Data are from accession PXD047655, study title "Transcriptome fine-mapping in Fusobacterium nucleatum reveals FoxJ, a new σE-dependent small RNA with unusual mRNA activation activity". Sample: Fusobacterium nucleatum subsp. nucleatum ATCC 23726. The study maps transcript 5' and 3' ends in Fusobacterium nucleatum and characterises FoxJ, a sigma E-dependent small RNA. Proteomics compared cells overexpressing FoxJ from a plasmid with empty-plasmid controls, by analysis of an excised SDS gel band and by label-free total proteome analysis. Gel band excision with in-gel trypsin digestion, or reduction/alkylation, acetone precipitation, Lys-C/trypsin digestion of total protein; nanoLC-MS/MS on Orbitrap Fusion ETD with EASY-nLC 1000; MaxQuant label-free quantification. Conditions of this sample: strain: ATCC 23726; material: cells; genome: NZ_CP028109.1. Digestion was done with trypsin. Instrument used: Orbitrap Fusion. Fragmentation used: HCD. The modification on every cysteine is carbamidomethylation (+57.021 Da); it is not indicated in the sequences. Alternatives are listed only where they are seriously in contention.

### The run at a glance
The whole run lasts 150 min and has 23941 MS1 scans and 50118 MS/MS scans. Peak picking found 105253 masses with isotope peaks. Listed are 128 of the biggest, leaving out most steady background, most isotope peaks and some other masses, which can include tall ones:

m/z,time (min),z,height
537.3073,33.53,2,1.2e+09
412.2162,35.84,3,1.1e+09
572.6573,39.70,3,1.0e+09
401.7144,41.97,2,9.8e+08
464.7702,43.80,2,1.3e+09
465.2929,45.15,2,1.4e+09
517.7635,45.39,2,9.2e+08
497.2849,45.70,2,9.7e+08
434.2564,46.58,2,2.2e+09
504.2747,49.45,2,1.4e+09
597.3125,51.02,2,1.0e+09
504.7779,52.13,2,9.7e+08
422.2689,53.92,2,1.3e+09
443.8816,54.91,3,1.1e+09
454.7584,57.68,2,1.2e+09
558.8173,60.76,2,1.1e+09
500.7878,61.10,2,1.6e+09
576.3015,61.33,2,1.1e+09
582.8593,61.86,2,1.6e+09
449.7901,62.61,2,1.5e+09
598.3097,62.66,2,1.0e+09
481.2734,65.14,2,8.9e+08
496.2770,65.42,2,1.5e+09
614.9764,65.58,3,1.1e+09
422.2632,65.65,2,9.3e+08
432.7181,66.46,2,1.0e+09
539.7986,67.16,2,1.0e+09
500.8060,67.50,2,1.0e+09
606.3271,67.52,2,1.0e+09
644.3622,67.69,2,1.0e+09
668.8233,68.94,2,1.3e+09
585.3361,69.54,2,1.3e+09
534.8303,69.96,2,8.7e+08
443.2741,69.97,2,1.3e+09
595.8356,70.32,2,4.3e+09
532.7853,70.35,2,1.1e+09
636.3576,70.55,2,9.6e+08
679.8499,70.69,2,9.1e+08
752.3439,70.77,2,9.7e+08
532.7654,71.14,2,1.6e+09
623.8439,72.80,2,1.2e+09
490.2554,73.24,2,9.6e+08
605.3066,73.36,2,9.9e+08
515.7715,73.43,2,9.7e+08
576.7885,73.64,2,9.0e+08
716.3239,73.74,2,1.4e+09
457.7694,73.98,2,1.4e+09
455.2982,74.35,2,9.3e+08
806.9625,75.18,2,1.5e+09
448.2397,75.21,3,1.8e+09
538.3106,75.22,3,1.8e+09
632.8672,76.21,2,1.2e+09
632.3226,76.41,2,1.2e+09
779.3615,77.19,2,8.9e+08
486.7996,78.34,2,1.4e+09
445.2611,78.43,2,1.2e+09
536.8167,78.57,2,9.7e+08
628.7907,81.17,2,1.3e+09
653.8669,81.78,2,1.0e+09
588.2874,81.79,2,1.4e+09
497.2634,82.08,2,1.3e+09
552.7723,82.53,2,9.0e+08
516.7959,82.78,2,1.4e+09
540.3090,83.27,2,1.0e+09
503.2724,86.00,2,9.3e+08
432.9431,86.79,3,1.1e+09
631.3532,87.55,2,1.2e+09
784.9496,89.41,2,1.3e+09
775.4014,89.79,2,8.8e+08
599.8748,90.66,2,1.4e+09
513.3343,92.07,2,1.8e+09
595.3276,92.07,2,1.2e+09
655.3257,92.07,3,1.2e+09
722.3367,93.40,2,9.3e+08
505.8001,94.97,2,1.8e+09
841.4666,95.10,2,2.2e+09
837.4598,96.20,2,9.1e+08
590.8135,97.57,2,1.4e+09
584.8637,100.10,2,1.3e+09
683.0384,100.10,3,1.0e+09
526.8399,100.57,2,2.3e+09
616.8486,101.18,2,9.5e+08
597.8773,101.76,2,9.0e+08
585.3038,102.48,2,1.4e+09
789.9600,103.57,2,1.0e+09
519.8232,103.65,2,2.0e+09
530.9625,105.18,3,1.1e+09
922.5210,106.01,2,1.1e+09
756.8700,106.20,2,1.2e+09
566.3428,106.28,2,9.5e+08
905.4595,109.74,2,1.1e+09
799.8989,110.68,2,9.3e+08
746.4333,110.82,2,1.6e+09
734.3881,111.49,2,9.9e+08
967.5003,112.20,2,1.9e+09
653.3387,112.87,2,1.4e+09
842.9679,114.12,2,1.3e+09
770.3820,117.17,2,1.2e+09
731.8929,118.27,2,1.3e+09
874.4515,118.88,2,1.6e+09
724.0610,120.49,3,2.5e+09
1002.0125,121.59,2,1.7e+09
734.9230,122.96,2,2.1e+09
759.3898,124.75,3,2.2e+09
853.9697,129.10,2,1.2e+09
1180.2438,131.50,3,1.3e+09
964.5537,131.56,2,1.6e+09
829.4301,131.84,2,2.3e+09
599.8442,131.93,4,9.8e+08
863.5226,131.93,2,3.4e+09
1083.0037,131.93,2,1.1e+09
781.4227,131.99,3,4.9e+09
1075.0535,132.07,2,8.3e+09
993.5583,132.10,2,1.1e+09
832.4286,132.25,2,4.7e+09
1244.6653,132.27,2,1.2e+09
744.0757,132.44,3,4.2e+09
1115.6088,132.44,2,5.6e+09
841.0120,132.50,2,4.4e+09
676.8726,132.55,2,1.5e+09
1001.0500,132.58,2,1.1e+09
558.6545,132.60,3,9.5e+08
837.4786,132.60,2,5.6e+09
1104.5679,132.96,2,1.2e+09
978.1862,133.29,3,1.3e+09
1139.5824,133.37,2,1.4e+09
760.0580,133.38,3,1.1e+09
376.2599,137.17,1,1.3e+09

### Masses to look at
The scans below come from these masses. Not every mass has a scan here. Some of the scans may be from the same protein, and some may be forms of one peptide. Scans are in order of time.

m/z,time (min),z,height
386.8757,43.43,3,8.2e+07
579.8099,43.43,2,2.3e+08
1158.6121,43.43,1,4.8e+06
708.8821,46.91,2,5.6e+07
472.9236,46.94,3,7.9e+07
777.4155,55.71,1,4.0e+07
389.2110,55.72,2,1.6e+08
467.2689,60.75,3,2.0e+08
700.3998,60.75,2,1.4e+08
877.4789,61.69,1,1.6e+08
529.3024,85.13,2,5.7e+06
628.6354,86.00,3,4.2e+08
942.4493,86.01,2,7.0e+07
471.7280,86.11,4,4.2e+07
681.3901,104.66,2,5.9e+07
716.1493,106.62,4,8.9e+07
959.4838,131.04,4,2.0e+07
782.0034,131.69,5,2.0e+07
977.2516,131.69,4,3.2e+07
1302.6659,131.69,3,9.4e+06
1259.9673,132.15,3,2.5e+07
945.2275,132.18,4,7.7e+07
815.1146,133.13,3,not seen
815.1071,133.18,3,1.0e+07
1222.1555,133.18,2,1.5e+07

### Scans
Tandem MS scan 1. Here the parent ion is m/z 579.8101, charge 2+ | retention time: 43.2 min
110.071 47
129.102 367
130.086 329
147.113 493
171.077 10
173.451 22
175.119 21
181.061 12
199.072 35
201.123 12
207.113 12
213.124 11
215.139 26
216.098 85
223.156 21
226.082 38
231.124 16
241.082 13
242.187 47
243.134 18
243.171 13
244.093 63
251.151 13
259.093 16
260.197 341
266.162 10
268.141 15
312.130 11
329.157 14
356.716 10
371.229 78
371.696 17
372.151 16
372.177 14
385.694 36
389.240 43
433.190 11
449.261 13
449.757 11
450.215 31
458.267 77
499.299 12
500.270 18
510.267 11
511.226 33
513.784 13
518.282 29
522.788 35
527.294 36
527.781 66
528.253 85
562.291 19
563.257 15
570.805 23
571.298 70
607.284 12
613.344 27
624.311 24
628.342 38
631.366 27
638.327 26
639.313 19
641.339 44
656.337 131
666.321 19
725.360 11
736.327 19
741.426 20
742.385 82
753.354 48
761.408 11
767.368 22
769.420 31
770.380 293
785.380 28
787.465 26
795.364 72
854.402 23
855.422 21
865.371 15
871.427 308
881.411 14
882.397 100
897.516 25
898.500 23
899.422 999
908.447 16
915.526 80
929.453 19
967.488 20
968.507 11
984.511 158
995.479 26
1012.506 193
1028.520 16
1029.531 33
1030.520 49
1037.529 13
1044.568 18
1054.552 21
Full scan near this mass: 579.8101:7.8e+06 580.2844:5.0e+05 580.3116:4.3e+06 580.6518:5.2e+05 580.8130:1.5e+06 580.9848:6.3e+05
Best match: NEQRLEELK
Estimated probability: 99%
Not ruled out: none close
Protein: L-lactate dehydrogenase (ldh, Q8RED8)
Peak assignments: 899.422 b7 | 147.113 y1 | 129.102 y1-18 | 260.197 y2 | 130.086 y1-17 | 871.427 a7 | 770.380 b6 | 1012.506 b8 | 984.511 a8 | 882.397 b7-17 | 528.253 b4 | 216.098 a2 | 742.385 a6 | 915.526 y7 | 371.229 y3-18 | 458.267 y7^2 | 571.298 parent-17^2 | 244.093 b2 | 753.354 b6-17 | 242.187 y2-18 | 641.339 b5 | 389.240 y3 | 226.082 b2-18 | 385.694 b6^2 | 527.294 int(EQRL) | 522.788 y8^2 | 511.226 b4-17 | 450.215 b7^2 | 518.282 y4 | 631.366 y5 | 613.344 a5 | 787.465 y6 | 995.479 b8-17 | 215.139 int(LE-28) | 897.516 y7-18 | 624.311 b5-17 | 898.500 y7-17 | 570.805 parent-18^2 | 243.134 int(LE) | 1044.568 y8 | 500.270 y4-18 | 372.151 b3 | 259.093 int(EE) | 372.177 int(LEE) | 881.411 b7-18 | 241.082 int(EE-18) | 243.171 y2-17 | 449.261 y7-18^2 | 513.784 y8-18^2 | 449.757 y7-17^2

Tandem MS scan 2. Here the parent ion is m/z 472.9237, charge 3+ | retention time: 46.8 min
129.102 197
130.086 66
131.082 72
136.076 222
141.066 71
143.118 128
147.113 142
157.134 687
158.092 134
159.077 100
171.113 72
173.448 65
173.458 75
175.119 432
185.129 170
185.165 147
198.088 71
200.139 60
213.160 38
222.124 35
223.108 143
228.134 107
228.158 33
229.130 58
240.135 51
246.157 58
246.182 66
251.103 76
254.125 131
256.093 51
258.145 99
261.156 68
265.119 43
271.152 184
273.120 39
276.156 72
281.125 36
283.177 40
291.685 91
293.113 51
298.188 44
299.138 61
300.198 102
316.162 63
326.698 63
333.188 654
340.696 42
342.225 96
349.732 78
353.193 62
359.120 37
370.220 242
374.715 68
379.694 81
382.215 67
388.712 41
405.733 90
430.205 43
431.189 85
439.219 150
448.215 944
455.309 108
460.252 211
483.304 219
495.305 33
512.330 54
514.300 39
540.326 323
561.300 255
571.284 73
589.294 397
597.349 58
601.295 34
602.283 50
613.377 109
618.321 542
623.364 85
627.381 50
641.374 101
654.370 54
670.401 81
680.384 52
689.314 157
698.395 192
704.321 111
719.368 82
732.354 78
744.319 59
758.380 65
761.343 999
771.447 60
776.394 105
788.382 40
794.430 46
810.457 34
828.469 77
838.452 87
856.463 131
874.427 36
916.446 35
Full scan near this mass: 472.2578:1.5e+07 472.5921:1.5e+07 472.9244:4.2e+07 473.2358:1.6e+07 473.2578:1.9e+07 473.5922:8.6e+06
Best match: NRVIGTGTGLDSAR
Estimated probability: 99%
Not ruled out: none close
Protein: L-lactate dehydrogenase (ldh, Q8RED8)
Peak assignments: 448.215 y4 | 333.188 y3 | 618.321 y6 | 175.119 y1 | 540.326 b5 | 561.300 y5 | 370.220 b3 | 483.304 b4 | 698.395 b7 | 271.152 b2 | 439.219 y9^2 | 185.165 int(VI-28) | 158.092 y1-17 | 856.463 b9 | 254.125 b2-17 | 143.118 int(IG-28) | 613.377 a6 | 455.309 a4 | 776.394 y8 | 641.374 b6 | 159.077 int(GT) | 342.225 a3 | 838.452 b9-18 | 623.364 b6-18 | 431.189 y4-17 | 719.368 y7 | 379.694 y8-18^2 | 670.401 a7 | 828.469 a9 | 131.082 int(GT-28) | 171.113 int(IG) | 141.066 int(GT-18) | 758.380 y8-18 | 316.162 y3-17 | 353.193 b3-17 | 246.157 y2 | 229.130 y2-17 | 512.330 a5 | 680.384 b7-18 | 430.205 y4-18 | 340.696 b7-18^2 | 213.160 int(VI) | 916.446 y10-18 | 601.295 y6-17
Probably mixed in: KKQELVSYYEK (3+, m/z 472.26): 147.113 y1 | 276.156 y2 | 514.300 b4 | 602.283 y4 | 627.381 b5 | 689.314 y5 | 788.382 y6

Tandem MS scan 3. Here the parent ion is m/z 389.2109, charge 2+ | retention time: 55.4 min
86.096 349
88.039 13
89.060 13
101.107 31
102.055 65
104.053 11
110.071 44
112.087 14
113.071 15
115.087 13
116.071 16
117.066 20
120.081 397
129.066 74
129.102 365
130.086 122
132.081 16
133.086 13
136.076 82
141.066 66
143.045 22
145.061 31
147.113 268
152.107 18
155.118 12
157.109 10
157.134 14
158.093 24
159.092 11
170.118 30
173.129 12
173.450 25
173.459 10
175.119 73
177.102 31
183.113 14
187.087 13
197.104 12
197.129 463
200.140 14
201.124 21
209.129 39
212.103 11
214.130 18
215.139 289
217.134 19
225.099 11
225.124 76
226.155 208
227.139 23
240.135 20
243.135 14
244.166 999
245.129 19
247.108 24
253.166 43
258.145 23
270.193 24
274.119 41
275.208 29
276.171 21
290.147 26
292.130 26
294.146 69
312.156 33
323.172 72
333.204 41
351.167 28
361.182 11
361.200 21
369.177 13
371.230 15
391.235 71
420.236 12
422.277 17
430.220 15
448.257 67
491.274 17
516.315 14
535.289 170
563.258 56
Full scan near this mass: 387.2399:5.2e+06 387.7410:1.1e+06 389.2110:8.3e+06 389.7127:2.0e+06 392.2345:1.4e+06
Best match: ELSGFPK
Estimated probability: 85%
Not ruled out: something else 15%
Protein: L-lactate dehydrogenase (ldh, Q8RED8)
Peak assignments: 244.166 y2 | 120.081 immonium F | 129.102 y1-18 | 86.096 immonium L/I | 215.139 a2 | 147.113 y1 | 226.155 y2-18 | 535.289 y5 | 130.086 y1-17 | 225.124 b2-18 | 391.235 y3 | 448.257 y4 | 102.055 a1 | 274.119 int(SGF-18) | 312.156 b3-18 | 101.107 immonium K | 145.061 int(SG) | 292.130 int(SGF) | 227.139 y2-17 | 258.145 int(LSG) | 201.124 int(LS) | 117.066 int(SG-28) | 240.135 int(LSG-18) | 245.129 int(FP) | 217.134 int(FP-28) | 183.113 int(LS-18) | 243.135 b2 | 369.177 b4-18 | 173.129 int(LS-28)

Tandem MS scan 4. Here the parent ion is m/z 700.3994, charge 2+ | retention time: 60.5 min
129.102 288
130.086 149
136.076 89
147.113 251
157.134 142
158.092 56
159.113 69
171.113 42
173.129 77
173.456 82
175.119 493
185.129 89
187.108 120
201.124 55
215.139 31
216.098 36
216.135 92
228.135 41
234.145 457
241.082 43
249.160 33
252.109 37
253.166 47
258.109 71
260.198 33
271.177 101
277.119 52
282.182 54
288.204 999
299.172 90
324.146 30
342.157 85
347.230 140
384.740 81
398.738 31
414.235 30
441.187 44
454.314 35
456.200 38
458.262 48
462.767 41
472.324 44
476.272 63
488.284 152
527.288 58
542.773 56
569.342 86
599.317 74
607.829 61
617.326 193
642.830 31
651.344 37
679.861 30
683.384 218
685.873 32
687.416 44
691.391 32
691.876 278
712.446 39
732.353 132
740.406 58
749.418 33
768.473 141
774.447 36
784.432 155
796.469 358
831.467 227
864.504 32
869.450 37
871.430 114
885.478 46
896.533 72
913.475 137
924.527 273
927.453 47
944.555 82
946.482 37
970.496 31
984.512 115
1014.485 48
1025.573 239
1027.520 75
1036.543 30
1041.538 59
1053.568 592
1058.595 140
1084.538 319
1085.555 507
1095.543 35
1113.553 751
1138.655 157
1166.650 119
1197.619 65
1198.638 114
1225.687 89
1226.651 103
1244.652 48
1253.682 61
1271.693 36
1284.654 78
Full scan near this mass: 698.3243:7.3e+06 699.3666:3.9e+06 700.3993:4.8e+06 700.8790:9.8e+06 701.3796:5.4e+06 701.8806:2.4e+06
Best match: AIIRDGGIQELSK
Estimated probability: 99%
Not ruled out: none close
Protein: L-lactate dehydrogenase (ldh, Q8RED8)
Peak assignments: 1053.568 b10 | 1085.555 y10-17 | 234.145 y2 | 796.469 b8 | 129.102 y1-18 | 924.527 b9 | 147.113 y1 | 1025.573 a10 | 683.384 b7 | 1138.655 a11 | 130.086 y1-17 | 157.134 a2 | 768.473 a8 | 347.230 y3 | 1166.650 b11 | 1198.638 y11-17 | 216.135 y2-18 | 299.172 int(GIQ) | 185.129 b2 | 1225.687 a12 | 569.342 b5 | 896.533 a9 | 476.272 y4 | 1253.682 b12 | 527.288 b10^2 | 458.262 y4-18 | 462.767 b9^2 | 228.135 int(GGI) | 946.482 y9 | 454.314 b4 | 691.391 parent-18^2 | 398.738 b8^2 | 1036.543 b10-17
Probably mixed in: VSLGGVRDEAEIR (2+, m/z 700.88): 175.119 y1 | 187.108 b2 | 288.204 y2 | 414.235 b5 | 488.284 y4 | 617.326 y5 | 732.353 y6 | 784.432 b8 | 913.475 b9 | 984.512 b10 | 1113.553 b11

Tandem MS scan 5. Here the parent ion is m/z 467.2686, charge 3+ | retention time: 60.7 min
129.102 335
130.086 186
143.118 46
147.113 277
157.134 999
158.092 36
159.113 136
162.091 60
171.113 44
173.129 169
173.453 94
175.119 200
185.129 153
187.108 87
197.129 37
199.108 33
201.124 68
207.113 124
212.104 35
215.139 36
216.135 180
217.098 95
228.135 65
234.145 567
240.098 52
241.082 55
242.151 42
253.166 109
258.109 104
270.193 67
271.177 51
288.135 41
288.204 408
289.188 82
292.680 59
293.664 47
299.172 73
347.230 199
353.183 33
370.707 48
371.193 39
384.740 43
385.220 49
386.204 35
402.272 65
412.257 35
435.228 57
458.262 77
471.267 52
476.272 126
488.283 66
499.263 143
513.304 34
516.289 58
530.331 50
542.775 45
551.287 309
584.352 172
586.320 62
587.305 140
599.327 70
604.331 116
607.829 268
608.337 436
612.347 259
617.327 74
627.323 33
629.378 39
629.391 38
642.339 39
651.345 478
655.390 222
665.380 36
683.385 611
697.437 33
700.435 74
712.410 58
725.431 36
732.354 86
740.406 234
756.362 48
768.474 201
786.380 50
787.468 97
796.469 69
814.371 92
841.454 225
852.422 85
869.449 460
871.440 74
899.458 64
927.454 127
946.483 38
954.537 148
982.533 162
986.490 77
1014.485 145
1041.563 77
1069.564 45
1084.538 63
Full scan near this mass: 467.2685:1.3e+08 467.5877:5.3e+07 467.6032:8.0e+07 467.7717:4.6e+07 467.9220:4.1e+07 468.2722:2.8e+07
The same neutral mass as scan 4, at another charge and at about the same time. The peaks in common include scan 4's b2, b7, b8, y1, y2, y3, y4 and y9.
Best match: AIIRDGGIQELSK
Estimated probability: 99%
Not ruled out: none close
Protein: L-lactate dehydrogenase (ldh, Q8RED8)
Peak assignments: 157.134 a2 | 683.385 b7 | 234.145 y2 | 608.337 y11^2 | 129.102 y1-18 | 147.113 y1 | 655.390 a7 | 768.474 a8 | 347.230 y3 | 130.086 y1-17 | 216.135 y2-18 | 185.129 b2 | 587.305 y5-17 | 476.272 y4 | 604.331 y5 | 458.262 y4-18 | 299.172 int(GIQ) | 796.469 b8 | 228.135 int(GGI) | 586.320 y5-18 | 385.220 int(IRD) | 293.664 y5-18^2 | 371.193 int(IQE) | 946.483 y9 | 665.380 b7-18 | 353.183 int(IQE-18)
Probably mixed in: FSAVQIAAK (2+, m/z 467.77): 289.188 y3 | 402.272 y4 | 530.331 y5 | 700.435 y7 | 787.468 y8

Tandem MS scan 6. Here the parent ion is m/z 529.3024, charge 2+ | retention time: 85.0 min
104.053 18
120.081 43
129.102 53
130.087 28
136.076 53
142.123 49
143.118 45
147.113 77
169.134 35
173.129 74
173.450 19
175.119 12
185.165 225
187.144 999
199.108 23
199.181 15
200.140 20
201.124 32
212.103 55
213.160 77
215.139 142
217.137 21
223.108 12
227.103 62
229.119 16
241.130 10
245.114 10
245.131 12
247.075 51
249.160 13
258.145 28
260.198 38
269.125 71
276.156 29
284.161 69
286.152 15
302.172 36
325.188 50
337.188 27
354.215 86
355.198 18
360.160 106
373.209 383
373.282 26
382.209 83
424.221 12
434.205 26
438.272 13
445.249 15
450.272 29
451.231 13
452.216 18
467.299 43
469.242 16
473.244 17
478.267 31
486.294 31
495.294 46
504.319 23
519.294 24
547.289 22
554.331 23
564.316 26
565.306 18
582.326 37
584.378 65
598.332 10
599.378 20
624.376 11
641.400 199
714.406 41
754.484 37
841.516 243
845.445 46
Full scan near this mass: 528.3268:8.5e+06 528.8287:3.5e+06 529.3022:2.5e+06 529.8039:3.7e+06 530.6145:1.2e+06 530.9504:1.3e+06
Best match: VLMDIIPEK
Estimated probability: 99%
Not ruled out: none close
Protein: L-lactate dehydrogenase (ldh, Q8RED8)
Peak assignments: 373.209 y3 | 185.165 a2 | 360.160 int(LMD) | 147.113 y1 | 213.160 b2 | 129.102 y1-18 | 845.445 y7 | 714.406 y6 | 486.294 y4 | 276.156 y2 | 130.087 y1-17 | 258.145 y2-18 | 599.378 y5 | 104.053 immonium M | 355.198 y3-18 | 473.244 int(LMDI)

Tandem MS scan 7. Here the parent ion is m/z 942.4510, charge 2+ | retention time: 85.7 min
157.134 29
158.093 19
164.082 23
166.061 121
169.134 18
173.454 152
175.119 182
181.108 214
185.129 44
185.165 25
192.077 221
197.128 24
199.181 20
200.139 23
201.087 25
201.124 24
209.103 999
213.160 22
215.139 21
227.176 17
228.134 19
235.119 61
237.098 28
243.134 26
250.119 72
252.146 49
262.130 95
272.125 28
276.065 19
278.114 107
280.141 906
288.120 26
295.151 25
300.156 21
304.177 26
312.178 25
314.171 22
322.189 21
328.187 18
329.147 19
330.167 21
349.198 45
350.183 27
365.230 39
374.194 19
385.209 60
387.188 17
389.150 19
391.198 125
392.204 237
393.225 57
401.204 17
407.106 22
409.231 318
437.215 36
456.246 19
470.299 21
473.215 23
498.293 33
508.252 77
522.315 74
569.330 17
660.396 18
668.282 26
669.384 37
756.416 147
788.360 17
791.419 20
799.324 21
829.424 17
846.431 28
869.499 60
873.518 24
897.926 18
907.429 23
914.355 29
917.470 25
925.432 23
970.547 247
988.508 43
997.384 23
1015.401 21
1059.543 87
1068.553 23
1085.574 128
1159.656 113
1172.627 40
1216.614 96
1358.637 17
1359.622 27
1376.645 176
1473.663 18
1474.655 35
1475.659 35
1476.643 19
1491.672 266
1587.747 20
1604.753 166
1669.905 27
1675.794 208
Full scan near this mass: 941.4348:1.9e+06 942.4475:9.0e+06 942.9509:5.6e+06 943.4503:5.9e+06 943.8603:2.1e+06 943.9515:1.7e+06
Best match: AHAIDCMDTISFLPHR
Estimated probability: 99%
Not ruled out: none close
Protein: L-lactate dehydrogenase (ldh, Q8RED8)
Peak assignments: 209.103 b2 | 280.141 b3 | 409.231 y3 | 1491.672 y12 | 970.547 y8 | 392.204 y3-17 | 181.108 a2 | 1675.794 y14 | 175.119 y1 | 1376.645 y11 | 1604.753 y13 | 756.416 y6 | 1085.574 y9 | 1216.614 y10 | 262.130 b3-18 | 508.252 b5 | 522.315 y4 | 235.119 int(PH) | 869.499 y7 | 393.225 b4 | 252.146 a3 | 185.129 int(AI) | 365.230 a4 | 669.384 y5 | 437.215 int(HAID) | 1475.659 b13 | 1474.655 y12-17 | 157.134 int(AI-28) | 914.355 b8 | 1359.622 y11-17 | 668.282 b6 | 295.151 y2-17 | 312.178 y2 | 201.124 int(IS) | 197.128 int(TI-18) | 1068.553 y9-17 | 997.384 b9-18 | 407.106 int(DCM) | 799.324 b7 | 1015.401 b9 | 215.139 int(TI) | 300.156 int(AID) | 322.189 int(HAI) | 330.167 int(DTI) | 158.093 y1-17 | 389.150 int(IDC) | 276.065 int(DC) | 897.926 y15-18^2 | 1473.663 y12-18 | 1358.637 y11-18

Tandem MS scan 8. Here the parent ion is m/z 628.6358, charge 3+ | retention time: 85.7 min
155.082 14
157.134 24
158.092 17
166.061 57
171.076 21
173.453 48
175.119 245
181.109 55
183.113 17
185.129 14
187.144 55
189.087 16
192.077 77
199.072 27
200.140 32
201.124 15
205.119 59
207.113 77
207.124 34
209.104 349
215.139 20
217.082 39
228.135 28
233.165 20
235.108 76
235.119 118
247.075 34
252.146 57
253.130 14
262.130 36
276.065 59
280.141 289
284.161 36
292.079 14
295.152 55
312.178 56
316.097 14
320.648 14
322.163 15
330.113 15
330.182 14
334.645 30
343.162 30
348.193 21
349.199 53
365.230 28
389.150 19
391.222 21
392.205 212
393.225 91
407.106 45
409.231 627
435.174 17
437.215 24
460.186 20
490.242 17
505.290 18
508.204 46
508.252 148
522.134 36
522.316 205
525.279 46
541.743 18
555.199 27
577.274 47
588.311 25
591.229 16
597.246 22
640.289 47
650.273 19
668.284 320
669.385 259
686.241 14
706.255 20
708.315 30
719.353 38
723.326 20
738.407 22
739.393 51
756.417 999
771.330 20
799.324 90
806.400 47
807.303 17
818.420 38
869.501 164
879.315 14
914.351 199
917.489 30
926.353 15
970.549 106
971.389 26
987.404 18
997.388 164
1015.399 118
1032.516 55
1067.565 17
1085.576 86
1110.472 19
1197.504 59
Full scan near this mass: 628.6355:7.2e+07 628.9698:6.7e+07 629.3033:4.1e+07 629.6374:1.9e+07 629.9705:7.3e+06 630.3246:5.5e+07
The same neutral mass as scan 7, at another charge and at about the same time. Recurring here: scan 7's y2, y3, y4, y5, y6, y7, y8 and y9.
Best match: AHAIDCMDTISFLPHR
Estimated probability: 99%
Not ruled out: none close
Protein: L-lactate dehydrogenase (ldh, Q8RED8)
Peak assignments: 756.417 y6 | 409.231 y3 | 209.104 b2 | 668.284 b6 | 280.141 b3 | 669.385 y5 | 175.119 y1 | 392.205 y3-17 | 522.316 y4 | 914.351 b8 | 869.501 y7 | 997.388 b9-18 | 508.252 b5 | 1015.399 b9 | 235.119 int(PH) | 970.549 y8 | 393.225 b4 | 799.324 b7 | 1085.576 y9 | 207.113 int(SF-28) | 235.108 int(SF) | 1197.504 b11-18 | 276.065 int(DC) | 205.119 y3^2 | 252.146 a3 | 312.178 y2 | 295.152 y2-17 | 181.109 a2 | 187.144 int(TI-28) | 739.393 y6-17 | 640.289 a6 | 508.204 b9^2 | 407.106 int(DCM) | 217.082 int(DT) | 262.130 b3-18 | 522.134 int(DCMD) | 207.124 int(PH-28) | 247.075 int(MD) | 334.645 b6^2 | 365.230 a4 | 199.072 int(DT-18) | 437.215 int(HAID) | 157.134 int(AI-28) | 738.407 y6-18 | 391.222 y3-18 | 348.193 int(ISF) | 460.186 int(AIDC) | 771.330 a7 | 215.139 int(TI) | 389.150 int(IDC) | 650.273 b6-18 | 1110.472 b10-18 | 505.290 y4-17 | 987.404 a9 | 1067.565 y9-18 | 183.113 int(IS-18) | 490.242 b5-18 | 158.092 y1-17 | 189.087 int(DT-28) | 201.124 int(IS) | 185.129 int(AI) | 330.182 int(ISF-18) | 292.079 int(CM)

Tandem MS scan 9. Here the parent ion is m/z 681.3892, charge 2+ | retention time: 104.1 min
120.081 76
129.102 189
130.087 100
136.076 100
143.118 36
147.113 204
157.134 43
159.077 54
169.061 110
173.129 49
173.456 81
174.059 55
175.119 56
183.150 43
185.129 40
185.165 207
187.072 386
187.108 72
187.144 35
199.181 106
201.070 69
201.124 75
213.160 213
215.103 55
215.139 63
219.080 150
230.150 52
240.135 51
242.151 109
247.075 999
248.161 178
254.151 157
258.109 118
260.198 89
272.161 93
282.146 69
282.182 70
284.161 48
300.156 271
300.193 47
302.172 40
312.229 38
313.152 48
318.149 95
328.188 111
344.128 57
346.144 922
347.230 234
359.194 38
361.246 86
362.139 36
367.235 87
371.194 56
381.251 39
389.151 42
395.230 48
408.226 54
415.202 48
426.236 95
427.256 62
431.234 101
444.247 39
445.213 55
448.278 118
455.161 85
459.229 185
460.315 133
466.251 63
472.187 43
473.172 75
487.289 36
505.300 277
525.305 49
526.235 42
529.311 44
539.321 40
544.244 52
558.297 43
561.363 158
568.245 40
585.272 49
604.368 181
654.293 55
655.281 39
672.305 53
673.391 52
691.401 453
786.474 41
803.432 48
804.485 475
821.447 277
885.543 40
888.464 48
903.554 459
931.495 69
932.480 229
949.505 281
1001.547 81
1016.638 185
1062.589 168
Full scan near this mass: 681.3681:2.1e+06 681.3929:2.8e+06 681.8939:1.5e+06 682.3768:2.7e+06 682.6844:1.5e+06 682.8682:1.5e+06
Best match: MDVIVISVGSLTK
Estimated probability: 99%
Not ruled out: none close
Protein: L-lactate dehydrogenase (ldh, Q8RED8)
Peak assignments: 247.075 b2 | 346.144 b3 | 804.485 y8 | 903.554 y9 | 691.401 y7 | 505.300 y5 | 213.160 int(VI) | 185.165 int(VI-28) | 147.113 y1 | 129.102 y1-18 | 1016.638 y10 | 459.229 b4 | 604.368 y6 | 248.161 y2 | 219.080 a2 | 448.278 y4 | 328.188 int(DVI) | 431.234 a4 | 130.087 y1-17 | 318.149 a3 | 361.246 y3 | 201.124 int(IS) | 187.108 int(SV) | 282.182 int(VIS-18) | 215.139 int(LT) | 427.256 int(DVIV) | 215.103 int(DV) | 230.150 y2-18 | 673.391 y7-18 | 173.129 int(IS-28) | 284.161 int(SLT-18) | 300.193 int(VIS) | 558.297 b5 | 786.474 y8-18 | 302.172 int(SLT) | 885.543 y9-18 | 312.229 int(VIV) | 359.194 int(GSLT) | 487.289 y5-18 | 187.144 int(LT-28)
Probably mixed in: EGIIQEMTLSIK (2+, m/z 681.37): 187.072 b2 | 260.198 y2 | 300.156 b3 | 347.230 y3 | 460.315 y4 | 561.363 y5 | 821.447 y7 | 949.505 y8 | 1062.589 y9

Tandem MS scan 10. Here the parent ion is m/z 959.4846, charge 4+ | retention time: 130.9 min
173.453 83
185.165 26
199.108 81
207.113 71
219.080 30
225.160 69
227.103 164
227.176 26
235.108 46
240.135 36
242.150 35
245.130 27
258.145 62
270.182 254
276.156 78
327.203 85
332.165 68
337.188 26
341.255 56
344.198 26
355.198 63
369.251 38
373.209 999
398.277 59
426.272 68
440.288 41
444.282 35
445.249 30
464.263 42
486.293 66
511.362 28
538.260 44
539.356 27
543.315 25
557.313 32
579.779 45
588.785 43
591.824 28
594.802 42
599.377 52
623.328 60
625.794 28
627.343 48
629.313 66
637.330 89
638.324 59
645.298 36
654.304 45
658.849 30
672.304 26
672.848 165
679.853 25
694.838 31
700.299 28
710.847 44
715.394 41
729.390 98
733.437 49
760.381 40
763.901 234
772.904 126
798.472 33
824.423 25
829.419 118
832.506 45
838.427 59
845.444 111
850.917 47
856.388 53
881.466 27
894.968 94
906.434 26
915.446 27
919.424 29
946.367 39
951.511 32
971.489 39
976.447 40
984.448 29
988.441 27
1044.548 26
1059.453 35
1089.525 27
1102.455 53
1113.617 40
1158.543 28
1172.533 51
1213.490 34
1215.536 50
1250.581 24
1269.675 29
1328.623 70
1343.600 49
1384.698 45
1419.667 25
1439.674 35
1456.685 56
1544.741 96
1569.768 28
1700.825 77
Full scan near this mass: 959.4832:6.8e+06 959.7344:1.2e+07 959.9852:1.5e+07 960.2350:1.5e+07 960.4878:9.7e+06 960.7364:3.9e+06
Best match: not identified

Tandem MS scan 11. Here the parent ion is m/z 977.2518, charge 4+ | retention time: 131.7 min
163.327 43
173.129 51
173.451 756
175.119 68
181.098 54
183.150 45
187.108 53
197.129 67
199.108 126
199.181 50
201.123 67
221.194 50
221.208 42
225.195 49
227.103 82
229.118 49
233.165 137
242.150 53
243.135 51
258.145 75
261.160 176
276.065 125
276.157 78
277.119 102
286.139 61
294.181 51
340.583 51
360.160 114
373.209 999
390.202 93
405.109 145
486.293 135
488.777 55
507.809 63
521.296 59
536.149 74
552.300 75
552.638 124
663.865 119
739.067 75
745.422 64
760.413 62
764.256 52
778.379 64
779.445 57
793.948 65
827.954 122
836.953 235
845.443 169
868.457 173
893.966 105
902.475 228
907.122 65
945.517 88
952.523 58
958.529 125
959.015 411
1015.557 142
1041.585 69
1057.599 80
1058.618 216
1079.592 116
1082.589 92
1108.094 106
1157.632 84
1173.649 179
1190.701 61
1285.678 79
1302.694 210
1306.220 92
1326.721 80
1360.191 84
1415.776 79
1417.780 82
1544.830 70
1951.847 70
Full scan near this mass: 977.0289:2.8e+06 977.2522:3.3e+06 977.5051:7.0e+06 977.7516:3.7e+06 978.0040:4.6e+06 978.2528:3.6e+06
Compared with scan 6, this peptide measures about 2848.39 Da heavier. Recurring here: scan 6's y2, y3, y4 and y7.
Best match: KVGIVGIGHVGSHCALSMLLQGVCDEMVLMDIIPEK
Estimated probability: 90%
Not ruled out: none close
Protein: L-lactate dehydrogenase (ldh, Q8RED8)
Peak assignments: 373.209 y3 | 959.015 b19^2 | 836.953 b17^2 | 902.475 b18^2 | 845.443 y7 | 405.109 int(CDE) | 1015.557 b20^2 | 486.293 y4 | 958.529 y8 | 827.954 b17-18^2 | 1079.592 b21^2 | 360.160 int(EMV) | 1108.094 b22^2 | 893.966 b18-17^2 | 1157.632 b23^2 | 1057.599 y9 | 276.157 y2 | 258.145 y2-18 | 739.067 b22^3 | 536.149 int(CDEM) | 187.108 y3^2

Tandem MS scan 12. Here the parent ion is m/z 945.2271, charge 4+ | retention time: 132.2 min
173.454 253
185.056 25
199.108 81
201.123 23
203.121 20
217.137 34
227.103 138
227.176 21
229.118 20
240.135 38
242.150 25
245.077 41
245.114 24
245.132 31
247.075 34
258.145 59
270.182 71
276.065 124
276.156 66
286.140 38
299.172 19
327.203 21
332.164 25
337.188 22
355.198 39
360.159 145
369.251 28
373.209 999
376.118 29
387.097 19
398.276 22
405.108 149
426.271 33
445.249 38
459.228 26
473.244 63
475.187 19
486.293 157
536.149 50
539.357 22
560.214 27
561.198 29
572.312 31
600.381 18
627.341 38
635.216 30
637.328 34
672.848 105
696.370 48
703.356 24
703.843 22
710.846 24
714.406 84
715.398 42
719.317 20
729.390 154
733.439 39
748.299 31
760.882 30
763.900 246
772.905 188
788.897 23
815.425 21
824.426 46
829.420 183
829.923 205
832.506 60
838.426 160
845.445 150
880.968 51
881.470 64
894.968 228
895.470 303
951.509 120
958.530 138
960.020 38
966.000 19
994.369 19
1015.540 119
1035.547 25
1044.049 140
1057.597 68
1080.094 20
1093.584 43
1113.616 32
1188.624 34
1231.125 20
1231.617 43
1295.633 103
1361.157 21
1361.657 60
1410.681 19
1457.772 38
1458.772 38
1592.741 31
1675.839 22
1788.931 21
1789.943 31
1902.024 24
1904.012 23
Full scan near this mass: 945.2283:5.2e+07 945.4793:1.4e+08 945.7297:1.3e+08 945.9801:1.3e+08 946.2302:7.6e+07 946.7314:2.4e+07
Against scan 11, this peptide measures about 128.10 Da lighter. The peaks in common include that scan's y2, y3, y4, y7, y8 and y9. Moved by the same mass, divided by the ion's charge: scan 11's b17^2 to 772.905 (b16^2 here), b18^2 to 838.426 (b17^2 here), b19^2 to 894.968 (b18^2 here), b20^2 to 951.509 (b19^2 here), b21^2 to 1015.540 (b20^2 here).
Best match: VGIVGIGHVGSHCALSMLLQGVCDEMVLMDIIPEK
Estimated probability: 99%
Not ruled out: none close
Protein: L-lactate dehydrogenase (ldh, Q8RED8)
Peak assignments: 373.209 y3 | 895.470 b18^2 13C | 763.900 b16-18^2 | 894.968 b18^2 | 829.923 b17-18^2 13C | 772.905 b16^2 | 829.420 b17-18^2 | 838.426 b17^2 | 486.293 y4 | 729.390 b15^2 | 845.445 y7 | 405.108 int(CDE) | 360.159 int(EMV) | 1044.049 b21^2 | 227.103 int(PE) | 958.530 y8 | 276.065 int(CD) | 951.509 b19^2 | 1015.540 b20^2 | 672.848 b14^2 | 1295.633 b25^2 | 714.406 y6 | 199.108 int(PE-28) | 270.182 b3 | 1057.597 y9 | 276.156 y2 | 473.244 int(EMVL) | 832.506 b9 | 1361.657 b26^2 13C | 258.145 y2-18 | 536.149 int(CDEM) | 696.370 b21^3 | 1231.617 b24^2 13C | 1093.584 b22^2 | 245.077 int(DE) | 355.198 y3-18 | 733.439 b8 | 445.249 int(LSML) | 1458.772 b15 13C | 1457.772 b15 | 217.137 int(ML-28) | 247.075 int(MD) | 637.328 b13^2 | 426.271 b5 | 1113.616 b12 | 1789.943 b18 13C | 245.132 int(ML) | 1592.741 y13 | 376.118 int(DEM) | 369.251 b4 | 459.228 int(VLMD) | 332.164 int(LSM) | 1035.547 b21-17^2 | 242.150 int(LQ) | 1902.024 b19 | 201.123 int(LS) | 1675.839 b17 | 539.357 b6 | 398.276 a5 | 1788.931 b18 | 1361.157 b26^2 | 327.203 int(GIVG) | 227.176 int(LL) | 229.118 int(DI) | 1231.125 b24^2 | 299.172 int(LQG) | 475.187 int(DEMV) | 387.097 int(CDE-18) | 1410.681 b27^2

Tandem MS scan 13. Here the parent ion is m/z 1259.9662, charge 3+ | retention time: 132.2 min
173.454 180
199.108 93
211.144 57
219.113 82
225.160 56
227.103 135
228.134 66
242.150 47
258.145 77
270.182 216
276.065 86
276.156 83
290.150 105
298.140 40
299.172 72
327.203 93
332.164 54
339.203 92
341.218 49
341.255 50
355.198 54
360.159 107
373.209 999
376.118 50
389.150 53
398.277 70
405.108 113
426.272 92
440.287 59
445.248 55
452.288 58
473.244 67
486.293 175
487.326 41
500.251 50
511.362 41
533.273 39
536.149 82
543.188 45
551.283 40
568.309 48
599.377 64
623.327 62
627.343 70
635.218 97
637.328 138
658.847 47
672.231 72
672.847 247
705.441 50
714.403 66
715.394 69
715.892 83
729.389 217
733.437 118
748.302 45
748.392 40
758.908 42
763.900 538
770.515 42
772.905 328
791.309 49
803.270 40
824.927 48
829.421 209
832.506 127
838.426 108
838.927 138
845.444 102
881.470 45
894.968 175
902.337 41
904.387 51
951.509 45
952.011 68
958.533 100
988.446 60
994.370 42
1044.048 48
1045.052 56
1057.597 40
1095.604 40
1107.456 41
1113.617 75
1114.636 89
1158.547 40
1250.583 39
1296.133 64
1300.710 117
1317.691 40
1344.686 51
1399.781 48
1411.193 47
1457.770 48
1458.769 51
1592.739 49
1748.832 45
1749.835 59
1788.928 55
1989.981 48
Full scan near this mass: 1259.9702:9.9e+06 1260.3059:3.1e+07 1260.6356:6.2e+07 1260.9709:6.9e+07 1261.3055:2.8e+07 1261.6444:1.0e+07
The same neutral mass as scan 12, at another charge and at about the same time. The peaks in common include that scan's y2, y3, y4, y6, y7, y8, y9 and y13.
Best match: VGIVGIGHVGSHCALSMLLQGVCDEMVLMDIIPEK
Estimated probability: 99%
Not ruled out: none close
Protein: L-lactate dehydrogenase (ldh, Q8RED8)
Peak assignments: 373.209 y3 | 763.900 b16-18^2 | 772.905 b16^2 | 672.847 b14^2 | 729.389 b15^2 | 270.182 b3 | 829.421 b17-18^2 | 894.968 b18^2 | 486.293 y4 | 637.328 b13^2 | 838.927 b17^2 13C | 227.103 int(PE) | 832.506 b9 | 733.437 b8 | 405.108 int(CDE) | 838.426 b17^2 | 360.159 int(EMV) | 845.444 y7 | 958.533 y8 | 199.108 int(PE-28) | 327.203 int(GIVG) | 426.272 b5 | 276.065 int(CD) | 276.156 y2 | 536.149 int(CDEM) | 258.145 y2-18 | 1113.617 b12 | 299.172 int(LQG) | 398.277 a5 | 952.011 b19^2 13C | 473.244 int(EMVL) | 228.134 int(GIG) | 714.403 y6 | 599.377 y5 | 1749.835 y15 13C | 211.144 int(IP) | 1788.928 b18 | 445.248 int(LSML) | 332.164 int(LSM) | 355.198 y3-18 | 1344.686 b14 | 1458.769 b15 13C | 376.118 int(DEM) | 705.441 a8 | 1592.739 y13 | 1989.981 y17 | 1044.048 b21^2 | 1457.770 b15 | 242.150 int(LQ) | 951.509 b19^2 | 1748.832 y15 | 1057.597 y9 | 1317.691 y11 | 1095.604 b12-18

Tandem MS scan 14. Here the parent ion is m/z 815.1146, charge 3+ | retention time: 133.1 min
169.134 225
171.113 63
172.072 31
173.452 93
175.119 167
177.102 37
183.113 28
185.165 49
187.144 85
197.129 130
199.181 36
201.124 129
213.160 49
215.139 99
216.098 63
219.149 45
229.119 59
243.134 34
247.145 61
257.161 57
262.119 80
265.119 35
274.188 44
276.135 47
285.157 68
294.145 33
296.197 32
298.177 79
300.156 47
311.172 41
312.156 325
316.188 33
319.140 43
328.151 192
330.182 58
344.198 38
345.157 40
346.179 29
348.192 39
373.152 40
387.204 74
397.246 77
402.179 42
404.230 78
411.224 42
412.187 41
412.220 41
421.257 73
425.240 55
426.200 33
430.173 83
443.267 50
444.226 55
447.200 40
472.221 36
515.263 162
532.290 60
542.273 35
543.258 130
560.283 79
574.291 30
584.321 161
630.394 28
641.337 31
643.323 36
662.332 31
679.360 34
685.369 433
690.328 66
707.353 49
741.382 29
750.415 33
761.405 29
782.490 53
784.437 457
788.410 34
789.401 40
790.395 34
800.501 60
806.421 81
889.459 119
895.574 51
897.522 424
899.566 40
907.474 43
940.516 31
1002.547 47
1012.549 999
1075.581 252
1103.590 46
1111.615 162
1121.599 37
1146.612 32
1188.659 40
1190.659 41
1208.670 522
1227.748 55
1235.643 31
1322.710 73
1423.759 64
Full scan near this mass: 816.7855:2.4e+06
Best match: AGFNGIFVTITNPVDIVTYFVR
Estimated probability: 90%
Not ruled out: none close
Protein: L-lactate dehydrogenase (ldh, Q8RED8)
Peak assignments: 1012.549 y8 | 1208.670 y10 | 784.437 y6 | 685.369 y5 | 897.522 y7 | 312.156 int(PVD) | 1075.581 y19-18^2 | 169.134 int(PV-28) | 175.119 y1 | 1111.615 y9 | 584.321 y4 | 197.129 int(PV) | 543.258 b6-17 | 201.124 int(VT) | 889.459 b9-18 | 215.139 int(TI) | 187.144 int(TI-28) | 430.173 b5-17 | 806.421 b8 | 262.119 int(FN) | 560.283 b6 | 298.177 int(TIT-18) | 404.230 y3-17 | 421.257 y3 | 1322.710 y11 | 285.157 int(NGI) | 690.328 b7-17 | 1423.759 y12 | 216.098 int(TN) | 171.113 int(GI) | 247.145 int(FV) | 532.290 a6 | 229.119 int(DI) | 330.182 int(FVT-18) | 257.161 y2-17 | 425.240 int(PVDI) | 185.165 int(IV-28) | 213.160 int(IV) | 707.353 b7 | 276.135 b3 | 1002.547 b10-18 | 1103.590 b11-18 | 219.149 int(FV-28) | 274.188 y2 | 319.140 int(GFN) | 907.474 b9 | 412.187 int(TYF) | 1190.659 y10-18 | 412.220 int(TNPV) | 311.172 int(NPV) | 373.152 b4-17 | 789.401 b8-17 | 447.200 b5 | 348.192 int(FVT) | 1121.599 b11 | 542.273 b6-18 | 265.119 int(TY) | 788.410 b8-18 | 679.360 a7 | 316.188 int(TIT) | 426.200 int(NPVD) | 172.072 int(NG) | 1235.643 b12 | 183.113 int(VT-18)

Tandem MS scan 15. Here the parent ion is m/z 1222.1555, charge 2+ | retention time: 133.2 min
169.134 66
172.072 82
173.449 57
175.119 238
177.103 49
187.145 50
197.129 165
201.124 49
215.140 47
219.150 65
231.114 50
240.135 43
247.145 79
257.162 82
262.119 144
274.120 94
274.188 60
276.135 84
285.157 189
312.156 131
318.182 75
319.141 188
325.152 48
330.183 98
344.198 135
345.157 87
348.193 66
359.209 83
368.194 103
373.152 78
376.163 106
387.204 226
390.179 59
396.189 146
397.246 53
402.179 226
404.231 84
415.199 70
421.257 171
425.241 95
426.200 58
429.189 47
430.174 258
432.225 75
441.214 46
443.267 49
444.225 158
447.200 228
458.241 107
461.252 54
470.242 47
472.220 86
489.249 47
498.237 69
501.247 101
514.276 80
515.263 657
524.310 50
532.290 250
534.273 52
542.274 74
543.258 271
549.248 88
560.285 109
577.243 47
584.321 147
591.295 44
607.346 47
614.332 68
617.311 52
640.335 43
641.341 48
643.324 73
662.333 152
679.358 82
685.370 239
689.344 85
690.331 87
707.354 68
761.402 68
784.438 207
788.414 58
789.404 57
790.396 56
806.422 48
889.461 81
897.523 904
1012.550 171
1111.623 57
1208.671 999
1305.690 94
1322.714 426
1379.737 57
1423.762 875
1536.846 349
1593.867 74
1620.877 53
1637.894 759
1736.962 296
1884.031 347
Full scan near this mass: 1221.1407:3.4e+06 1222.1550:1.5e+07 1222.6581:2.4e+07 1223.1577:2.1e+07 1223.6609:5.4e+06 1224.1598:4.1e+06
Same neutral mass as scan 14, in a different charge state and at about the same time. Shared peaks include that scan's y5, y6, y7, y8, y9, y10, y11 and y12.
Best match: AGFNGIFVTITNPVDIVTYFVR
Estimated probability: 99%
Not ruled out: none close
Protein: L-lactate dehydrogenase (ldh, Q8RED8)
Peak assignments: 1208.671 y10 | 897.523 y7 | 1423.762 y12 | 1637.894 y14 | 1322.714 y11 | 1536.846 y13 | 1884.031 y16 | 1736.962 y15 | 543.258 b6-17 | 430.174 b5-17 | 532.290 a6 | 685.370 y5 | 175.119 y1 | 447.200 b5 | 784.438 y6 | 285.157 int(NGI) | 319.141 int(GFN) | 1012.550 y8 | 421.257 y3 | 197.129 int(PV) | 584.321 y4 | 262.119 int(FN) | 312.156 int(PVD) | 560.285 b6 | 376.163 int(GFNG) | 330.183 int(FVT-18) | 425.241 int(PVDI) | 1305.690 y11-17 | 690.331 b7-17 | 689.344 b7-18 | 276.135 b3 | 404.231 y3-17 | 257.162 y2-17 | 172.072 int(NG) | 679.358 a7 | 889.461 b9-18 | 247.145 int(FV) | 373.152 b4-17 | 432.225 int(FNGI) | 318.182 int(GIF) | 542.274 b6-18 | 707.354 b7 | 348.193 int(FVT) | 169.134 int(PV-28) | 219.150 int(FV-28) | 274.188 y2 | 390.179 b4 | 788.414 b8-18 | 426.200 int(NPVD) | 1111.623 y9 | 1620.877 y14-17 | 187.145 int(TI-28) | 524.310 int(PVDIV) | 201.124 int(VT) | 806.422 b8 | 215.140 int(TI) | 429.189 b5-18

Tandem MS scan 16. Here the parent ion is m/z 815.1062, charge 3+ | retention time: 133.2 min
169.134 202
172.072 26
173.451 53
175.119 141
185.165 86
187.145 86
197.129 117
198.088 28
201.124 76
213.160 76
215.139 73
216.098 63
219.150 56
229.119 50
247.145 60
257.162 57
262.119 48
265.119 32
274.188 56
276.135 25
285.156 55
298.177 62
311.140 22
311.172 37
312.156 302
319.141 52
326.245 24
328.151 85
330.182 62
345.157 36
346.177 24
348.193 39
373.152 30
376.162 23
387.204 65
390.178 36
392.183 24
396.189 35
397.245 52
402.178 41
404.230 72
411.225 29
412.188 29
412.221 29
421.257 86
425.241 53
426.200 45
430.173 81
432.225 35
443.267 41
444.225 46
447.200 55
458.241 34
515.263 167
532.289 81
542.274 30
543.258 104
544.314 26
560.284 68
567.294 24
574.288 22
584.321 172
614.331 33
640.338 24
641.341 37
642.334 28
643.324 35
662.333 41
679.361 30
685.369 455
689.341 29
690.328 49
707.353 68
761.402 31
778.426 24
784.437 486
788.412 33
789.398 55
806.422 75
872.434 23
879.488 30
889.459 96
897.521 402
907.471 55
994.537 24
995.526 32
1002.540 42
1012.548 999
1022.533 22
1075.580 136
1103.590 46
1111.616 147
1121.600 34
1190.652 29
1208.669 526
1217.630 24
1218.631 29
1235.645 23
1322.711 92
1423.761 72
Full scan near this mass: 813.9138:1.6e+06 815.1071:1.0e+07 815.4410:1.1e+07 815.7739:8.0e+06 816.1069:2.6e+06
Same neutral mass as scan 15, at another charge and at about the same time. The peaks in common include that scan's y5, y6, y7, y8, y9, y10, y11 and y12.
Best match: AGFNGIFVTITNPVDIVTYFVR
Estimated probability: 99%
Not ruled out: none close
Protein: L-lactate dehydrogenase (ldh, Q8RED8)
Peak assignments: 1012.548 y8 | 1208.669 y10 | 784.437 y6 | 685.369 y5 | 897.521 y7 | 312.156 int(PVD) | 169.134 int(PV-28) | 584.321 y4 | 1111.616 y9 | 175.119 y1 | 1075.580 y19-18^2 | 197.129 int(PV) | 543.258 b6-17 | 889.459 b9-18 | 1322.711 y11 | 185.165 int(IV-28) | 421.257 y3 | 187.145 int(TI-28) | 430.173 b5-17 | 532.289 a6 | 213.160 int(IV) | 201.124 int(VT) | 806.422 b8 | 215.139 int(TI) | 1423.761 y12 | 404.230 y3-17 | 560.284 b6 | 707.353 b7 | 216.098 int(TN) | 330.182 int(FVT-18) | 247.145 int(FV) | 257.162 y2-17 | 219.150 int(FV-28) | 274.188 y2 | 285.156 int(NGI) | 907.471 b9 | 789.398 b8-17 | 447.200 b5 | 425.241 int(PVDI) | 319.141 int(GFN) | 229.119 int(DI) | 690.328 b7-17 | 262.119 int(FN) | 1103.590 b11-18 | 426.200 int(NPVD) | 1002.540 b10-18 | 348.193 int(FVT) | 311.172 int(NPV) | 390.178 b4 | 432.225 int(FNGI) | 1121.600 b11 | 788.412 b8-18 | 265.119 int(TY) | 995.526 y8-17 | 373.152 b4-17 | 542.274 b6-18 | 679.361 a7 | 689.341 b7-18 | 412.188 int(TYF) | 412.221 int(TNPV) | 1218.631 b12-18 13C | 1190.652 y10-18 | 198.088 int(TN-18) | 172.072 int(NG) | 276.135 b3 | 778.426 a8 | 567.294 y4-17 | 994.537 y8-18 | 1217.630 b12-18 | 1235.645 b12 | 376.162 int(GFNG) | 311.140 int(YF)

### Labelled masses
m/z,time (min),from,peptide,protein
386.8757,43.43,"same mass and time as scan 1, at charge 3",NEQRLEELK,ldh
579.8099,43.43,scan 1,NEQRLEELK,ldh
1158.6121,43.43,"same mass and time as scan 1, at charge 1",NEQRLEELK,ldh
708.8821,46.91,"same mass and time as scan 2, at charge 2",NRVIGTGTGLDSAR,ldh
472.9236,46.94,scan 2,NRVIGTGTGLDSAR,ldh
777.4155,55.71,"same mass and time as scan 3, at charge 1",ELSGFPK,ldh
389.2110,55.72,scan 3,ELSGFPK,ldh
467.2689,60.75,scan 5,AIIRDGGIQELSK,ldh
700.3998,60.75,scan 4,AIIRDGGIQELSK,ldh
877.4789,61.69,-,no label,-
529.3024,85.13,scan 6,VLMDIIPEK,ldh
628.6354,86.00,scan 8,AHAIDCMDTISFLPHR,ldh
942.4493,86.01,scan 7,AHAIDCMDTISFLPHR,ldh
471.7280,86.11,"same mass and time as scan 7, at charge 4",AHAIDCMDTISFLPHR,ldh
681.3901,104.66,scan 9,MDVIVISVGSLTK,ldh
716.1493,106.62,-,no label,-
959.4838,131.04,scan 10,no label,-
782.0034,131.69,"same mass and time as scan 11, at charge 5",KVGIVGIGHVGSHCALSMLLQGVCDEMVLMDIIPEK,ldh
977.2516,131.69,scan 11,KVGIVGIGHVGSHCALSMLLQGVCDEMVLMDIIPEK,ldh
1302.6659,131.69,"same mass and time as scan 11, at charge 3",KVGIVGIGHVGSHCALSMLLQGVCDEMVLMDIIPEK,ldh
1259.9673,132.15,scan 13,VGIVGIGHVGSHCALSMLLQGVCDEMVLMDIIPEK,ldh
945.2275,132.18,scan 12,VGIVGIGHVGSHCALSMLLQGVCDEMVLMDIIPEK,ldh
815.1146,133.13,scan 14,AGFNGIFVTITNPVDIVTYFVR,ldh
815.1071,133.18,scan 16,AGFNGIFVTITNPVDIVTYFVR,ldh
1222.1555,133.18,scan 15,AGFNGIFVTITNPVDIVTYFVR,ldh

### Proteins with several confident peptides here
- Scans 1, 2, 3, 4, 5, 6, 7, 8, 9, 11, 12, 13, 14, 15 and 16: 10 peptides of L-lactate dehydrogenase (ldh, Q8RED8). These scans cover residues 6-41, 44-94 and 110-152 of its 318 residues.